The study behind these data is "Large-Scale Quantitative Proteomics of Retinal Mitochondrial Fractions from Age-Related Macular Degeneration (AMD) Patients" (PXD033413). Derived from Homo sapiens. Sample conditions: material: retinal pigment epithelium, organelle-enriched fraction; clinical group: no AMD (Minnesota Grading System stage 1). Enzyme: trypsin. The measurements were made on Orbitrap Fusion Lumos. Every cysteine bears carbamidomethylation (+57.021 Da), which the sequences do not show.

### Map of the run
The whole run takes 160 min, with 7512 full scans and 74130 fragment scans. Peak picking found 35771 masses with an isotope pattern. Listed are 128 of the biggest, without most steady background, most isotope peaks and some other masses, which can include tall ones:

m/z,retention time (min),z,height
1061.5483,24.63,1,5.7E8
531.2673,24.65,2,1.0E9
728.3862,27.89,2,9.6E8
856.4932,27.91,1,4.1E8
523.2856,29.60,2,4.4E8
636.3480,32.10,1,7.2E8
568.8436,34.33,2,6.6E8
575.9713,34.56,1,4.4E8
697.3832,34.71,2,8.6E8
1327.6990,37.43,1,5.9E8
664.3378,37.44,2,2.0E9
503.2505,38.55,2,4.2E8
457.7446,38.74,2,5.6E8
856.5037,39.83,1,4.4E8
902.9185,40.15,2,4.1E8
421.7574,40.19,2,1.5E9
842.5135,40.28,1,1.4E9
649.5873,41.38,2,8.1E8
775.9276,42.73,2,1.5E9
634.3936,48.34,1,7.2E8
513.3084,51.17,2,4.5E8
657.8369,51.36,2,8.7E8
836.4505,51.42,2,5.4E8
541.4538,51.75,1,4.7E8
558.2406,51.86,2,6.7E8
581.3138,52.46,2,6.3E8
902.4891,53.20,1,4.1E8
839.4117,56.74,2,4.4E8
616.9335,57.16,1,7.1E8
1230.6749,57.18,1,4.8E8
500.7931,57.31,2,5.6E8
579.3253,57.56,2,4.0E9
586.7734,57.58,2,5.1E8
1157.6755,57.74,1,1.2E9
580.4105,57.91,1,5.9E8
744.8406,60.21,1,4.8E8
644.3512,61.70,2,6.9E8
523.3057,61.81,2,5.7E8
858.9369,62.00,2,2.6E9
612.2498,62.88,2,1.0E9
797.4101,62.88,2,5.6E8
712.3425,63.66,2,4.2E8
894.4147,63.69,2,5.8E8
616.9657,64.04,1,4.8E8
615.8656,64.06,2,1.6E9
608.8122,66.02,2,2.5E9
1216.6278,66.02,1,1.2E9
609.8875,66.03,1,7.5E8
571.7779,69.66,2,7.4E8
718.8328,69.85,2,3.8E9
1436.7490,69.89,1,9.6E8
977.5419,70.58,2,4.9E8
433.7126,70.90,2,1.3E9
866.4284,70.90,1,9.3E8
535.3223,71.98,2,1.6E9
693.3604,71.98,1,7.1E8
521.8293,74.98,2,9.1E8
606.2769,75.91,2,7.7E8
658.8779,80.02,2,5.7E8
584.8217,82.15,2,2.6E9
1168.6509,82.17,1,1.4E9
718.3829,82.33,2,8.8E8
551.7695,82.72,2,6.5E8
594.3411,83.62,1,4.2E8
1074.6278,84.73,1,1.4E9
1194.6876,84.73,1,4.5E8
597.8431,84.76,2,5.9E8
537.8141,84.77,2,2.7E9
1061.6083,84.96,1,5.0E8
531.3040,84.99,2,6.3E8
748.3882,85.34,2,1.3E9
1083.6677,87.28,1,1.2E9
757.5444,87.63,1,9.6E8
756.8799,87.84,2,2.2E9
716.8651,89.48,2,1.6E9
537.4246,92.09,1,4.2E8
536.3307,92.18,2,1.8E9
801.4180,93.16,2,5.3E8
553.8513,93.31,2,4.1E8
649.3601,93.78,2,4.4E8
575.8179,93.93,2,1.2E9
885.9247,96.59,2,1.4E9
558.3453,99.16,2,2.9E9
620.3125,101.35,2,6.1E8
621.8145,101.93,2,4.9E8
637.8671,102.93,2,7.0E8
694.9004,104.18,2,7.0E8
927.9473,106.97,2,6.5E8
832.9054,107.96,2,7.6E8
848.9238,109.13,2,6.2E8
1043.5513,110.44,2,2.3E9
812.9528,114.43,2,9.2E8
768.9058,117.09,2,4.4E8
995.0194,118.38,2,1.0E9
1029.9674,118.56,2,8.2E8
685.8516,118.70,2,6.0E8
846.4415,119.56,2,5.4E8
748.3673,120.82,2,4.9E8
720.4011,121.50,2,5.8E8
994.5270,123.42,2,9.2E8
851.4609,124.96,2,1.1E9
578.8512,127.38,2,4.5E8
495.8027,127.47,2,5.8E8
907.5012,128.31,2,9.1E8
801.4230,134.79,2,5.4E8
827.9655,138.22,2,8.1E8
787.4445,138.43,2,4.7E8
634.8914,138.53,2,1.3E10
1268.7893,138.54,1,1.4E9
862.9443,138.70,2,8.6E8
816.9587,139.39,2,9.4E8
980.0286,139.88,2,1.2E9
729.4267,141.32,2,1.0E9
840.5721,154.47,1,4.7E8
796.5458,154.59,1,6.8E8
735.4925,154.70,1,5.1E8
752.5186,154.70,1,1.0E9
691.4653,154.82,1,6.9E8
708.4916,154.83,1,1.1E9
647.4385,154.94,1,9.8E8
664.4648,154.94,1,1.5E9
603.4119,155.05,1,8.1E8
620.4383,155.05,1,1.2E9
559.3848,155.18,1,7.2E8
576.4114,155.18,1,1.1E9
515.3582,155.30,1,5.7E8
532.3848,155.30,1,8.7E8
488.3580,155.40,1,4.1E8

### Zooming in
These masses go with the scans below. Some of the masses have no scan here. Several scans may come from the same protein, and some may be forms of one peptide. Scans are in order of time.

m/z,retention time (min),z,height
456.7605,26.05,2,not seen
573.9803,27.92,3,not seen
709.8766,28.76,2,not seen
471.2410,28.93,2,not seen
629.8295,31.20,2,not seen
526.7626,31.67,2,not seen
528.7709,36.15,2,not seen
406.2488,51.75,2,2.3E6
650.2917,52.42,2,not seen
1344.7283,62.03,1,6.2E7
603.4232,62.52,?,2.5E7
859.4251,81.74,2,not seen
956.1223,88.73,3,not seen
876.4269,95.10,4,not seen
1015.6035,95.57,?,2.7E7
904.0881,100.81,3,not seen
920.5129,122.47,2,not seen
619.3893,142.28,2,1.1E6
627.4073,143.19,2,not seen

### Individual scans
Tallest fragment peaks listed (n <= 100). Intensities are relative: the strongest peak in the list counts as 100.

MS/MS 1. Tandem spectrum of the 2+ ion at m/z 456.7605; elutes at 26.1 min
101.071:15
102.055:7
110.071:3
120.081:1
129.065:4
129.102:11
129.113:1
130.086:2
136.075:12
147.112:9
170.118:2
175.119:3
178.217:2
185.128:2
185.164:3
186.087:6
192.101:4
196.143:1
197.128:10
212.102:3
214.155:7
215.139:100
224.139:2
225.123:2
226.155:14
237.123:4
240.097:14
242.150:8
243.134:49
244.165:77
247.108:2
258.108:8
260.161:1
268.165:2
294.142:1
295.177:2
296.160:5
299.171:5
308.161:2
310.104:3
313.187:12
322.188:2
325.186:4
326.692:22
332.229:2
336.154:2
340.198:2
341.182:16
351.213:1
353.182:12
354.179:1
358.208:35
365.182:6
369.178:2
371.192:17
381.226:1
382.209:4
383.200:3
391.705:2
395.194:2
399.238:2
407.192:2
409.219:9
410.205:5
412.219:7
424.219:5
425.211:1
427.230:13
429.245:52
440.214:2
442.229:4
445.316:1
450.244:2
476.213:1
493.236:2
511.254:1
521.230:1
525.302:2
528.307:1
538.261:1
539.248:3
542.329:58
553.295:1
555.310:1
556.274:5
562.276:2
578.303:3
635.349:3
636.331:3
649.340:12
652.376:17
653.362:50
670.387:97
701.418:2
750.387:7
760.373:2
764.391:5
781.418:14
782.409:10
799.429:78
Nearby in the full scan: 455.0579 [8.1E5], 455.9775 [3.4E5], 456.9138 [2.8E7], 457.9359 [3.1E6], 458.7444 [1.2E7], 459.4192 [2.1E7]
Match: IEQLANPK - secure
Protein: Sodium- and chloride-dependent transporter XTRP3 (SLC6A20, Q9NP91)
Peaks accounted for: 215.14 a2, 670.39 y6, 799.43 y7, 244.17 y2, 542.33 y5, 429.25 y4, 653.36 y6-NH3, 243.13 b2, 358.21 y3, 371.19 b3, 341.18 y3-NH3, 101.07 imm. Q, 226.16 y2-H2O, 781.42 y7-H2O, 240.10 int(EQ-H2O), 427.23 int(QLAN), 353.18 b3-H2O, 313.19 int(QLA), 129.10 y1-H2O, 782.41 y7-NH3, 147.11 y1, 258.11 int(EQ), 242.15 int(QL), 102.06 imm. E, 412.22 y4-NH3, 214.16 int(QL-CO), 186.09 int(AN), 299.17 int(LAN), 442.23 int(EQLA), 212.10 int(NP), 340.20 y3-H2O, 391.71 y7-NH3++, 525.30 y5-NH3, 130.09 y1-NH3, 225.12 b2-H2O, 185.13 int(LA), 555.31 b5

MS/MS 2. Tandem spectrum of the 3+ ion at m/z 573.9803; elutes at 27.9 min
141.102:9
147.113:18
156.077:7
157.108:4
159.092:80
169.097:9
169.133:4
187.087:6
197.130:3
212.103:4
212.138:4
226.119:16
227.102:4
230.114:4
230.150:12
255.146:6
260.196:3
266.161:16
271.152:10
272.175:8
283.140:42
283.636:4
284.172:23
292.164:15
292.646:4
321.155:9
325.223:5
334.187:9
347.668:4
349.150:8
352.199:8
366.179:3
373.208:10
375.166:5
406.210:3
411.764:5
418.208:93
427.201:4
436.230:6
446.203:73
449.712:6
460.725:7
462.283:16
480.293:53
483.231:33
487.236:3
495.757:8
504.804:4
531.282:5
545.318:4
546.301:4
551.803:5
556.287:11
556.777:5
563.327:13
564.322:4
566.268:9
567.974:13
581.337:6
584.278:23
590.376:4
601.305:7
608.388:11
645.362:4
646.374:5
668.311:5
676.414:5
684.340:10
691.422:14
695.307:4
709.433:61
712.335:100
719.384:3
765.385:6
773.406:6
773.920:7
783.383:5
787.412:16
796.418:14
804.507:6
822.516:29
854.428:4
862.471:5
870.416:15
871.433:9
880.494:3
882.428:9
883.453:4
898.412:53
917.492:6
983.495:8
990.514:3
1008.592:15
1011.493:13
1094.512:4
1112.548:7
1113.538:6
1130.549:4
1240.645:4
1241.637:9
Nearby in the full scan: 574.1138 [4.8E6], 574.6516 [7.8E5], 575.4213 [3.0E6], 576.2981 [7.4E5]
Match: RNPDTQWITKPVHK - secure
Protein: Large ribosomal subunit protein eL15 (RPL15, P61313)
Peaks accounted for: 712.34 b6, 159.09 imm. W, 709.43 y6, 898.41 b7, 480.29 y4, 483.23 b4, 822.52 y7, 284.17 y2, 584.28 b5, 147.11 y1, 462.28 y4-H2O, 266.16 y2-H2O, 787.41 b13++, 1008.59 y8, 870.42 a7, 691.42 y6-H2O, 1011.49 b8, 567.97 parent-H2O+++, 230.15 int(TK), 556.29 a5, 608.39 y5, 684.34 a6, 271.15 b2, 334.19 int(PVH), 566.27 b5-H2O, 1112.55 b9, 804.51 y7-H2O, 449.71 b7++, 773.41 y13-H2O++, 411.76 y7++, 556.78 b9++, 325.22 int(KPV), 292.65 b5++, 212.14 int(TK-H2O), 212.10 int(NP), 347.67 b6-H2O++, 169.13 int(PV-CO), 230.11 int(TQ), 283.64 b5-H2O++, 1240.65 b10, 504.80 y8++, 695.31 b6-NH3, 197.13 int(PV)

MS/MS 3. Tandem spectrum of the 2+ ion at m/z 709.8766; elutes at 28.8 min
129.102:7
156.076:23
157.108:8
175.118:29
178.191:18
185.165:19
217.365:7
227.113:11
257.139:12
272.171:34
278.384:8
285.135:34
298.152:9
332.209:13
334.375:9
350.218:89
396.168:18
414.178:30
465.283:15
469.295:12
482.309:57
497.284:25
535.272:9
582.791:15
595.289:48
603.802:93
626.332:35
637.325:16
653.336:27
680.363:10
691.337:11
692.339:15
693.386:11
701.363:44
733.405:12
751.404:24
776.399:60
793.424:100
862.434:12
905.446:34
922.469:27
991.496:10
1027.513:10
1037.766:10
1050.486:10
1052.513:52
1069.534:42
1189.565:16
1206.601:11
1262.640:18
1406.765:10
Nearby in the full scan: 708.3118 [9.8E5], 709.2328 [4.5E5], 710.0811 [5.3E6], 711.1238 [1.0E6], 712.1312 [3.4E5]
Match: LVHFEPHMRPR - secure
Protein: Mitochondrial amidoxime-reducing component 1 (MTARC1, Q5VT66)
Peaks accounted for: 793.42 y6, 603.80 y9++, 350.22 b3, 776.40 y6-NH3, 1052.51 y8-NH3, 595.29 y9-NH3++, 701.36 parent-NH3++, 1069.53 y8, 626.33 b5, 272.17 y2, 285.14 int(HF), 905.45 y7-NH3, 414.18 int(HFE), 175.12 y1, 653.34 y10++, 922.47 y7, 497.28 b4, 185.17 a2, 396.17 int(HFE-H2O), 1189.57 y9-NH3, 332.21 b3-H2O, 257.14 int(HF-CO), 469.30 a4, 1206.60 y9, 991.50 b8, 535.27 y8++, 157.11 y1-H2O

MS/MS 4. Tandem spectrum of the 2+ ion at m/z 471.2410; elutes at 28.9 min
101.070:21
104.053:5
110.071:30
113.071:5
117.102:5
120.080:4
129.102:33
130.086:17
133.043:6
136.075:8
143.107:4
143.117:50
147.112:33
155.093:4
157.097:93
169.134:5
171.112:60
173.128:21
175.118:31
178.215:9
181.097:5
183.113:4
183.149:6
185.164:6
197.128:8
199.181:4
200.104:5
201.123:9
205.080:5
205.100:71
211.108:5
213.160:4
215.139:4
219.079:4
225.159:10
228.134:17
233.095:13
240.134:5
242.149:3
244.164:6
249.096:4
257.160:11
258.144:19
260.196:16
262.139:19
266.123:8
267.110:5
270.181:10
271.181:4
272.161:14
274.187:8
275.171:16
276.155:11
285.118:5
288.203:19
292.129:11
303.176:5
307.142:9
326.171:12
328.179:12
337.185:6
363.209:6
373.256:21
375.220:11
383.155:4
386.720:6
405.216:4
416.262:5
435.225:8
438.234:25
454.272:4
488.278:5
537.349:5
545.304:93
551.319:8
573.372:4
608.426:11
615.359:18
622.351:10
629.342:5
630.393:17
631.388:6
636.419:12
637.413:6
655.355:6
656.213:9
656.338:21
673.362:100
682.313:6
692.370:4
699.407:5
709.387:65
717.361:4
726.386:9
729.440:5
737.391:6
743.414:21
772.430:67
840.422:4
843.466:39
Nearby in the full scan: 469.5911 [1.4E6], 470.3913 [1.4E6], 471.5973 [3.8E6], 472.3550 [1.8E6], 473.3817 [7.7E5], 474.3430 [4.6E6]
Match: TMSAIYQK - secure
Protein: Striatin-interacting protein 2 (STRIP2, Q9ULQ0) (or a close relative)
Peaks accounted for: 205.10 a2, 709.39 y6, 147.11 y1, 129.10 y1-H2O, 438.23 y3, 101.07 imm. Q, 258.14 y2-NH3, 130.09 y1-NH3, 275.17 y2, 272.16 int(SAI), 233.10 b2, 292.13 a3, 257.16 y2-H2O, 622.35 y5, 136.08 imm. Y, 551.32 y4, 435.23 int(SAIY), 104.05 imm. M, 840.42 y7
Likely also present: VAVQGDVVR [z=2] - 171.11 b2, 175.12 y1, 270.18 b3, 274.19 y2, 373.26 y3, 488.28 y4, 545.30 y5, 673.36 y6, 772.43 y7, 843.47 y8

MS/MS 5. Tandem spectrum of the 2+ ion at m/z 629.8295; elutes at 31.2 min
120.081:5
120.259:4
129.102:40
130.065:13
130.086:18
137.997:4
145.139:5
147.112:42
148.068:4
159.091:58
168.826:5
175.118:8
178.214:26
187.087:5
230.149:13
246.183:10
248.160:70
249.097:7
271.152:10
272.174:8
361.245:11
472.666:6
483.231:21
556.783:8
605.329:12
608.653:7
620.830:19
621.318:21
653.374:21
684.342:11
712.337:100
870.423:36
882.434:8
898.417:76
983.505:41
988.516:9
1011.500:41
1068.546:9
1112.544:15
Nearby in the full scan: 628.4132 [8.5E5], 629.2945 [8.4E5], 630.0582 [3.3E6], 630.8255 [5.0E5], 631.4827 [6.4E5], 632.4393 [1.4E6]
Compared with scan 2, this peptide measures about 461.27 Da lighter. Shared peaks include scan 2's b2, b4, b6, b7, b8, b9, b9++ and y1. Moved by the same mass: scan 2's y6 to 248.16 (y2 here), y7 to 361.25 (y3 here).
Match: RNPDTQWITK - secure
Protein: Large ribosomal subunit protein eL15 (RPL15, P61313)
Peaks accounted for: 712.34 b6, 898.42 b7, 248.16 y2, 159.09 imm. W, 147.11 y1, 983.51 a8, 1011.50 b8, 129.10 y1-H2O, 870.42 a7, 621.32 parent-NH3++, 483.23 b4, 620.83 parent-H2O++, 130.09 y1-NH3, 1112.54 b9, 230.15 y2-H2O, 684.34 a6, 361.25 y3, 271.15 b2, 988.52 y8, 556.78 b9++

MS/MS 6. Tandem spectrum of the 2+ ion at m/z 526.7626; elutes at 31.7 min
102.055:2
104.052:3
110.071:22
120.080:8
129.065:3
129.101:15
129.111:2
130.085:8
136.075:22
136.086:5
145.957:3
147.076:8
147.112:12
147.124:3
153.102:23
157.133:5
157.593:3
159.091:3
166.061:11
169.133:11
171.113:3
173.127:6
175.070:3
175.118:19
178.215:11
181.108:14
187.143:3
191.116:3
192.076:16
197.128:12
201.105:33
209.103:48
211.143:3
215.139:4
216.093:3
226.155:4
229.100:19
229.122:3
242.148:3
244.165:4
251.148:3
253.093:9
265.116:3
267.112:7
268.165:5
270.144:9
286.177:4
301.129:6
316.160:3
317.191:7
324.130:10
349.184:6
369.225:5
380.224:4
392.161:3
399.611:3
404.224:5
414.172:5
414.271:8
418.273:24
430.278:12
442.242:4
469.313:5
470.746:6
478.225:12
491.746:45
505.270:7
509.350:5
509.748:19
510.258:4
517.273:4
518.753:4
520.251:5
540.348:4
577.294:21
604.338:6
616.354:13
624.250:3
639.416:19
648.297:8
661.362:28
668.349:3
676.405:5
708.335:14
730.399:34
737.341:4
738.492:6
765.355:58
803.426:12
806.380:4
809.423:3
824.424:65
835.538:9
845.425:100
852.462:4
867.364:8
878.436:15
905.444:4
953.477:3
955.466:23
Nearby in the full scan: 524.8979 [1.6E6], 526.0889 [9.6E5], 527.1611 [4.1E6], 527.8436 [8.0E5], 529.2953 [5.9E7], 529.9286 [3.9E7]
Match: PMYGVTASAR - secure
Protein: Three-prime repair exonuclease 1 (TREX1, Q9NSU2)
Peaks accounted for: 824.42 y8, 201.11 a2, 661.36 y7, 955.47 y9, 136.08 imm. Y, 175.12 y1, 229.10 b2, 505.27 y5, 604.34 y6, 404.22 y4, 392.16 b3, 316.16 y3-NH3, 104.05 imm. M

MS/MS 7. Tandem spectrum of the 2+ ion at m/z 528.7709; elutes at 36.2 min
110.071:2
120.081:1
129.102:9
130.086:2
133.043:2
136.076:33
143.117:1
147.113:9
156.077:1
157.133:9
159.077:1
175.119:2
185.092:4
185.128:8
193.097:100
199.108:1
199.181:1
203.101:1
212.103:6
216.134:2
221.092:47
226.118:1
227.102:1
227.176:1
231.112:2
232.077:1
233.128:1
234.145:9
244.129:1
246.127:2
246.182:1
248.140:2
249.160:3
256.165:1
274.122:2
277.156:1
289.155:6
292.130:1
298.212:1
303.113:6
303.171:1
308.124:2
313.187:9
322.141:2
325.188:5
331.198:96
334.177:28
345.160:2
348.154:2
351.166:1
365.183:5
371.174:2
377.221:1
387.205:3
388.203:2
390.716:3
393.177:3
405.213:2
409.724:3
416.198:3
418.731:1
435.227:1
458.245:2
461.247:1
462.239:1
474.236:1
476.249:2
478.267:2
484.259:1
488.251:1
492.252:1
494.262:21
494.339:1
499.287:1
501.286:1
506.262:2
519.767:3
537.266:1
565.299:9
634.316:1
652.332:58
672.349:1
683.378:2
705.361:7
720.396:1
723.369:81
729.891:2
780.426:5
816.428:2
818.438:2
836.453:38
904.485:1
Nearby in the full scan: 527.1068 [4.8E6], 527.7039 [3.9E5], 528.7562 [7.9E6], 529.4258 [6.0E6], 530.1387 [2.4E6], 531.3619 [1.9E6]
Match: GYLASAYPSK - secure
Protein: Sodium- and chloride-dependent transporter XTRP3 (SLC6A20, Q9NP91)
Peaks accounted for: 193.10 a2, 331.20 y3, 723.37 y7, 652.33 y6, 221.09 b2, 836.45 y8, 136.08 imm. Y, 334.18 b3, 494.26 y4, 313.19 y3-H2O, 565.30 y5, 157.13 int(LA-CO), 129.10 y1-H2O, 234.15 y2, 147.11 y1, 185.13 int(LA), 705.36 y7-H2O, 185.09 int(PS), 409.72 y8-H2O++, 387.21 b4-H2O, 519.77 parent-H2O++, 249.16 int(YL-CO), 393.18 int(ASAY), 818.44 y8-H2O, 130.09 y1-NH3, 322.14 int(SAY), 405.21 b4, 476.25 y4-H2O, 348.15 int(YPS), 216.13 y2-H2O, 159.08 int(AS), 418.73 y8++, 277.16 int(YL), 377.22 a4, 634.32 y6-H2O, 474.24 b5-H2O, 435.23 int(YLAS)

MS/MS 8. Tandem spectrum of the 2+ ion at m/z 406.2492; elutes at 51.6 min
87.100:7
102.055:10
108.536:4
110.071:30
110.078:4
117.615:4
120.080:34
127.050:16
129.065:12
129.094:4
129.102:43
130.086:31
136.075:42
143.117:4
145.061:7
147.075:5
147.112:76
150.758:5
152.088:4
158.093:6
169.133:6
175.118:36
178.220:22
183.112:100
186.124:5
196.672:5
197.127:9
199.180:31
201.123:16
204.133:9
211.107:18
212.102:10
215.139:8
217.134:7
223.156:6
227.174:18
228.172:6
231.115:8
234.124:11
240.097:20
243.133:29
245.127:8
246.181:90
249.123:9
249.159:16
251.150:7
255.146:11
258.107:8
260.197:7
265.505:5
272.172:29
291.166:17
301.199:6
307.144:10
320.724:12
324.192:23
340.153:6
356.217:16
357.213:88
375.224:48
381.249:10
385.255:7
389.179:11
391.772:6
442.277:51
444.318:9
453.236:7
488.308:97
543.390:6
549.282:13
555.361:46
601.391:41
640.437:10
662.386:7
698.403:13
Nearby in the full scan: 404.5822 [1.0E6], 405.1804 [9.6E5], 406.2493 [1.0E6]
Match: (pyro)-QVLDLLK - probable
Protein: Serine-protein kinase ATM (ATM, Q13315) (or a close relative)
Peaks accounted for: 183.11 a2, 488.31 y4, 147.11 y1, 129.10 y1-H2O, 601.39 y5, 130.09 y1-NH3, 324.19 b3, 211.11 b2, 260.20 y2, 301.20 y5++

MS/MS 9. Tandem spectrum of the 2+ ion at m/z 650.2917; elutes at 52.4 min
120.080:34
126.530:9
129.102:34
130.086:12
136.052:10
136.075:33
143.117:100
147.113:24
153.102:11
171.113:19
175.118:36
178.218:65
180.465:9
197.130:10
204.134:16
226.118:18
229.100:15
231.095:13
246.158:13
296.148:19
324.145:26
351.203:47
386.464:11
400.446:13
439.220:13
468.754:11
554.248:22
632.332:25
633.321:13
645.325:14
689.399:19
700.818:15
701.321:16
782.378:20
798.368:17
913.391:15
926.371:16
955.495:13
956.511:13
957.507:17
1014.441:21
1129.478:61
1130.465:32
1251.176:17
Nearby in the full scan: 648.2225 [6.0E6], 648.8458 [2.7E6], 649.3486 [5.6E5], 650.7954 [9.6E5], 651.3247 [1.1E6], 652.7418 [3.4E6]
Match: AVDTDMIDYEK - secure
Protein: Nucleoside diphosphate phosphatase ENTPD5 (ENTPD5, O75356)
Peaks accounted for: 143.12 a2, 1129.48 y9, 129.10 y1-H2O, 136.08 imm. Y, 147.11 y1, 554.25 y4, 1014.44 y8, 171.11 b2, 798.37 y6, 913.39 y7, 439.22 y3, 130.09 y1-NH3, 153.10 b2-H2O

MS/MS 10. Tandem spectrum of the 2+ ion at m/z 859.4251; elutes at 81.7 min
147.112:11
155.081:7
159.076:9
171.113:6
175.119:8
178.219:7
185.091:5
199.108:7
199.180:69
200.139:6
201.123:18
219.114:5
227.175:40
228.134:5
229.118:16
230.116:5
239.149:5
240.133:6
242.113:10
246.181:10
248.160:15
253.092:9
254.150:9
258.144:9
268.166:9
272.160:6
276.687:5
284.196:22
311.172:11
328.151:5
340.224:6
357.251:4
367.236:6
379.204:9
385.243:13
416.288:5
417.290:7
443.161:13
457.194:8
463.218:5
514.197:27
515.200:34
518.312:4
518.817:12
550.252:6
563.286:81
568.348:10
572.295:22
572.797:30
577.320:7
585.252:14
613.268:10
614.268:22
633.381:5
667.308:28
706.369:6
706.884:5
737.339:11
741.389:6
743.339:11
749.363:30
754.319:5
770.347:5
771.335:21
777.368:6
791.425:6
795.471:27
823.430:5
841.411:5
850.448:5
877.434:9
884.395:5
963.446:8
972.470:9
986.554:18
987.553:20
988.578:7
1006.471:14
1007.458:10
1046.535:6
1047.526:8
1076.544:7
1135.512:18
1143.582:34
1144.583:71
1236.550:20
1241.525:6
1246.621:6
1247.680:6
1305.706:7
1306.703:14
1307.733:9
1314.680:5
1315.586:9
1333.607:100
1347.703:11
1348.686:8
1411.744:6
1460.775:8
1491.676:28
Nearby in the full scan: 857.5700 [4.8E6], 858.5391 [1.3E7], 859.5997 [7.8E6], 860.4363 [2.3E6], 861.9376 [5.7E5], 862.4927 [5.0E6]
Match: LLGTPTEEQWPSMTK - secure
Protein: Cyclin-dependent kinase 5 (CDK5, Q00535)
Peaks accounted for: 1333.61 y11, 563.29 y5, 199.18 a2, 227.18 b2, 749.36 y6, 667.31 y11++, 1491.68 y13, 284.20 b3, 771.34 int(PTEEQW), 1236.55 y10, 1135.51 y9, 248.16 y2, 585.25 int(PTEEQ), 1006.47 y8, 385.24 b4, 147.11 y1, 737.34 y13-H2O++, 254.15 int(LGT-H2O), 877.43 y7, 379.20 y3, 1315.59 y11-H2O, 457.19 int(PTEE), 272.16 int(LGT), 367.24 b4-H2O, 328.15 int(PTE), 357.25 a4

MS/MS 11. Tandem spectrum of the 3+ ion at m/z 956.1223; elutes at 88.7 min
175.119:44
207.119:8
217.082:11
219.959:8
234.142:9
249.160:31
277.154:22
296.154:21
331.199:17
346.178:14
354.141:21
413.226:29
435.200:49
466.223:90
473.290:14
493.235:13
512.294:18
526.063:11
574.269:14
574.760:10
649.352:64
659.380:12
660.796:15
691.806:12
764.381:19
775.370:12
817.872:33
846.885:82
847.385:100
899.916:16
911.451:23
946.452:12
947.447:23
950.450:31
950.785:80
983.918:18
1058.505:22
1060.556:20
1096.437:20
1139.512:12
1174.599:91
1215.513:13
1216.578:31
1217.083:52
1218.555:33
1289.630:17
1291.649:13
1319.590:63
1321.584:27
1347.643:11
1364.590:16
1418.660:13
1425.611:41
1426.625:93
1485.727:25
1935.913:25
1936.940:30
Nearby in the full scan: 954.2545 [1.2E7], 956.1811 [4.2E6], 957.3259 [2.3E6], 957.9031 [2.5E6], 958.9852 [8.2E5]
Match: RYDRPQDSEFSPVDNCLQSVLGQR - secure
Protein: Striatin-interacting protein 2 (STRIP2, Q9ULQ0)
Peaks accounted for: 847.39 b14++ 13C, 1174.60 y10, 466.22 b7++, 846.89 b14++, 950.79 parent-NH3+++ 13C, 1217.08 y21++ 13C, 435.20 b3, 175.12 y1, 1216.58 y21++, 950.45 parent-NH3+++, 1485.73 y13, 1935.91 y17, 296.15 b4++, 1060.56 y9, 983.92 b16++, 1289.63 y11, 1364.59 b11-NH3, 473.29 y4, 574.27 b9++, 659.38 y6, 1139.51 b19-NH3++
Likely also present: IYSEVTCFFDHVTHR [z=2] - 277.15 b2, 413.23 y3, 512.29 y4, 649.35 y5, 764.38 y6, 911.45 y7, 1319.59 y10, 1418.66 y11

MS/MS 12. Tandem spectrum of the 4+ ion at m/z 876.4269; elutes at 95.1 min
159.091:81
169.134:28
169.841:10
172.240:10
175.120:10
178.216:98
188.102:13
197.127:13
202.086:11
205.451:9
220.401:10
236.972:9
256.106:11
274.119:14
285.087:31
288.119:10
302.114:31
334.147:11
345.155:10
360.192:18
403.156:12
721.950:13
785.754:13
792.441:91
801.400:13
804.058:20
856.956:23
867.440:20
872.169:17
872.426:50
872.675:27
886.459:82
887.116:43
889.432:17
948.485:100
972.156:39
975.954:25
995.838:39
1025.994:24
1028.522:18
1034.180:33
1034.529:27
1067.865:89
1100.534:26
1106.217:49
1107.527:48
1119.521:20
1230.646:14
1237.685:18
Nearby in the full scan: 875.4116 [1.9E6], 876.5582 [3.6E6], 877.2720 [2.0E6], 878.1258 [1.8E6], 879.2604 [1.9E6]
Match: WDTDAAWGMDRVEEKEPEVTISSIRPISER - probable
Protein: ADP-ribosylation factor GTPase-activating protein 2 (ARFGAP2, Q8N6H7)
Peaks accounted for: 948.49 y24+++, 792.44 y14++, 1067.87 y28+++, 886.46 y23+++, 159.09 imm. W, 872.43 parent-NH3++++ 13C, 1106.22 y29+++, 995.84 y26+++, 972.16 y25+++, 1034.18 y27+++, 302.11 b2, 872.68 parent-NH3++++ 13C2, 856.96 y15++, 867.44 y22+++, 872.17 parent-NH3++++, 274.12 a2, 403.16 b3, 288.12 int(TDA), 175.12 y1

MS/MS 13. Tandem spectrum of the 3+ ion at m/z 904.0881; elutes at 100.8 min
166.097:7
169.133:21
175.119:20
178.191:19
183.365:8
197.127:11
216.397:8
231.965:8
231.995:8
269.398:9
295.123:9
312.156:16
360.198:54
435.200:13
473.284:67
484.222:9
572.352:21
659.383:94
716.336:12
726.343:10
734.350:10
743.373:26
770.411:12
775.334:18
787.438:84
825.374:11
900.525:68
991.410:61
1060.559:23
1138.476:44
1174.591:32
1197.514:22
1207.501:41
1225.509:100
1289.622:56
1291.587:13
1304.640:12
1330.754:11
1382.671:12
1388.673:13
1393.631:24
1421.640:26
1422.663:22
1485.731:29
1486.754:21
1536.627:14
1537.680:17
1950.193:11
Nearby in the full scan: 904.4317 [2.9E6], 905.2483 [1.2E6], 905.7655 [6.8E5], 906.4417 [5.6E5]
Compared with scan 11, the neutral mass is about 156.10 Da lighter. Shared peaks include scan 11's y1, y4, y6, y9, y10, y11 and y13.
Match: YDRPQDSEFSPVDNCLQSVLGQR - secure
Protein: Striatin-interacting protein 2 (STRIP2, Q9ULQ0)
Peaks accounted for: 1225.51 b10, 659.38 y6, 787.44 y7, 900.53 y8, 473.28 y4, 991.41 b8, 1289.62 y11, 360.20 y3, 1138.48 b9, 1207.50 b10-H2O, 1174.59 y10, 1485.73 y13, 1421.64 b12, 743.37 y13++, 1393.63 a12, 1060.56 y9, 1197.51 a10, 169.13 int(PV-CO), 572.35 y5, 175.12 y1, 775.33 b6, 312.16 int(PVD), 435.20 b3, 1388.67 y12, 770.41 y7-NH3, 197.13 int(PV)

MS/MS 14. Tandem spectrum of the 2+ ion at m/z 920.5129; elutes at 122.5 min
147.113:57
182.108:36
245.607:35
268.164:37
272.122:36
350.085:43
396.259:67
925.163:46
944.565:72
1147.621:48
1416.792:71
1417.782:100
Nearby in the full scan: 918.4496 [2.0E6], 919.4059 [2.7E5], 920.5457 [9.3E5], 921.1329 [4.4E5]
Match: GPLGVTEELHIISFTVK - probable
Protein: Signal transducer and activator of transcription 2 (STAT2, P52630)
Peaks accounted for: 944.57 y8, 1416.79 y12, 147.11 y1, 268.16 b3

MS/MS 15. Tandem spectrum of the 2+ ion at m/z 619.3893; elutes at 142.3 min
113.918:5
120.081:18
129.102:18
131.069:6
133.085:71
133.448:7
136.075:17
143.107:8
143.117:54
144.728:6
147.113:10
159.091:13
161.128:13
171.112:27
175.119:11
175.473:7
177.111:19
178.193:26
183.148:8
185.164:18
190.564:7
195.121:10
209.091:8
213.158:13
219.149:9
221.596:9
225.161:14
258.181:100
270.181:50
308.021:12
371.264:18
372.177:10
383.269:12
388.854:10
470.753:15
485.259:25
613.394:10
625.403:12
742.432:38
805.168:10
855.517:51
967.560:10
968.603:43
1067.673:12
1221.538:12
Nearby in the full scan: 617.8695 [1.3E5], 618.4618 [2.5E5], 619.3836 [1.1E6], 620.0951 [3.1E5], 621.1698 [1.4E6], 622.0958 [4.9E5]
Match: VAVLELRKPGR - secure
Protein: Isoform 3 of Coronin-7 (CORO7, P57737-3) (or a close relative)
Peaks accounted for: 143.12 a2, 855.52 y7, 270.18 b3, 968.60 y8, 171.11 b2, 383.27 b4, 1067.67 y9, 625.40 b6, 175.12 y1, 613.39 y5

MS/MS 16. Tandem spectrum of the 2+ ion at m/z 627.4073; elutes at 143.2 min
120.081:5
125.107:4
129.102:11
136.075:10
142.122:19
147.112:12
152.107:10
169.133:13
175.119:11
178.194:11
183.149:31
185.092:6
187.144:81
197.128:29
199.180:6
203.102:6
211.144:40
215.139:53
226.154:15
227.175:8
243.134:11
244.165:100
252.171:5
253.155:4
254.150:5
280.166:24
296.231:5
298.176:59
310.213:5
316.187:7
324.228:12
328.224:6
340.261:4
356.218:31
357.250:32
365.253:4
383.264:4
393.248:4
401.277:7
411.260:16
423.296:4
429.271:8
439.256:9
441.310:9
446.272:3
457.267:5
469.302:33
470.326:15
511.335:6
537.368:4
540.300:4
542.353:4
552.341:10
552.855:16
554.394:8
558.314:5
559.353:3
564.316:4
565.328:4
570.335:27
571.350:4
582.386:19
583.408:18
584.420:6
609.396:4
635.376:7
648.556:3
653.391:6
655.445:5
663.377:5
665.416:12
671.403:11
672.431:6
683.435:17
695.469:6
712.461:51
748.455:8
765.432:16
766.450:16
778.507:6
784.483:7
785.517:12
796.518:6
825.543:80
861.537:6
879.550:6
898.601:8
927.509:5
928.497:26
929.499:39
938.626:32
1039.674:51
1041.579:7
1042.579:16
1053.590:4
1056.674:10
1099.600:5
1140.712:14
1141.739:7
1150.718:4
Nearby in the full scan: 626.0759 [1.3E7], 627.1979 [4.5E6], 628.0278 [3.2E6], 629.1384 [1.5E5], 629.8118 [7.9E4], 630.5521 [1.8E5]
Match: LTTLIELLLPK - secure
Protein: Signal transducer and activator of transcription 2 (STAT2, P52630)
Peaks accounted for: 244.17 y2, 187.14 a2, 825.54 y7, 298.18 b3-H2O, 215.14 b2, 712.46 y6, 1039.67 y9, 211.14 int(LP), 469.30 int(LIEL), 938.63 y8, 357.25 y3, 356.22 int(LIE), 183.15 int(LP-CO), 197.13 b2-H2O, 411.26 b4-H2O, 226.15 y2-H2O, 470.33 y4, 1140.71 y10, 324.23 int(LLP), 147.11 y1, 243.13 int(IE), 129.10 y1-H2O, 671.40 b6, 227.18 int(LI), 429.27 b4, 316.19 b3, 784.48 b7, 401.28 a4, 653.39 b6-H2O, 879.55 b8-H2O, 328.22 int(TLI), 185.09 int(TT-H2O), 199.18 int(LI-CO), 511.34 y9-H2O++, 203.10 int(TT), 457.27 int(TLIE), 310.21 int(TLI-H2O), 542.35 b5, 340.26 int(LLL)

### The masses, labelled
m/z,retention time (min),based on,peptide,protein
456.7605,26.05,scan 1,IEQLANPK,SLC6A20
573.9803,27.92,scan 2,RNPDTQWITKPVHK,RPL15
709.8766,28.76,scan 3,LVHFEPHMRPR,MTARC1
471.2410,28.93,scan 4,TMSAIYQK,STRIP2 (or a close relative)
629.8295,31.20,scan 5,RNPDTQWITK,RPL15
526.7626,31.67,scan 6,PMYGVTASAR,TREX1
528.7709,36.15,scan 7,GYLASAYPSK,SLC6A20
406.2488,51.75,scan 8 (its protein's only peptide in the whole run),(pyro)-QVLDLLK,ATM (or a close relative) (rests on one peptide)
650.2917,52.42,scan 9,AVDTDMIDYEK,ENTPD5
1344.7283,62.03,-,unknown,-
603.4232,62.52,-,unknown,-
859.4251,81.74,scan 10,LLGTPTEEQWPSMTK,CDK5
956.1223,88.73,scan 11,RYDRPQDSEFSPVDNCLQSVLGQR,STRIP2
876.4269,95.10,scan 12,WDTDAAWGMDRVEEKEPEVTISSIRPISER,ARFGAP2
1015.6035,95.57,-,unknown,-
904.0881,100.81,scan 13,YDRPQDSEFSPVDNCLQSVLGQR,STRIP2
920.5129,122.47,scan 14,GPLGVTEELHIISFTVK,STAT2
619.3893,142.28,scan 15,VAVLELRKPGR,CORO7 (or a close relative)
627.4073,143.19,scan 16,LTTLIELLLPK,STAT2

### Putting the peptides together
- Scans 1 and 7: 2 peptides of Sodium- and chloride-dependent transporter XTRP3 (SLC6A20, Q9NP91). These scans cover residues 232-239 and 338-347 of its 592 residues.
- Scans 2 and 5: 2 peptides of Large ribosomal subunit protein eL15 (RPL15, P61313). These scans cover residues 144-157 of its 204 residues.
- Scans 4, 11 and 13: 3 peptides of Striatin-interacting protein 2 (STRIP2, Q9ULQ0). These scans cover residues 731-738 and 778-801 of its 834 residues. 1 of the peptides could also come from a close relative.
- Scans 14 and 16: 2 peptides of Signal transducer and activator of transcription 2 (STAT2, P52630). These scans cover residues 224-234 and 420-436 of its 851 residues.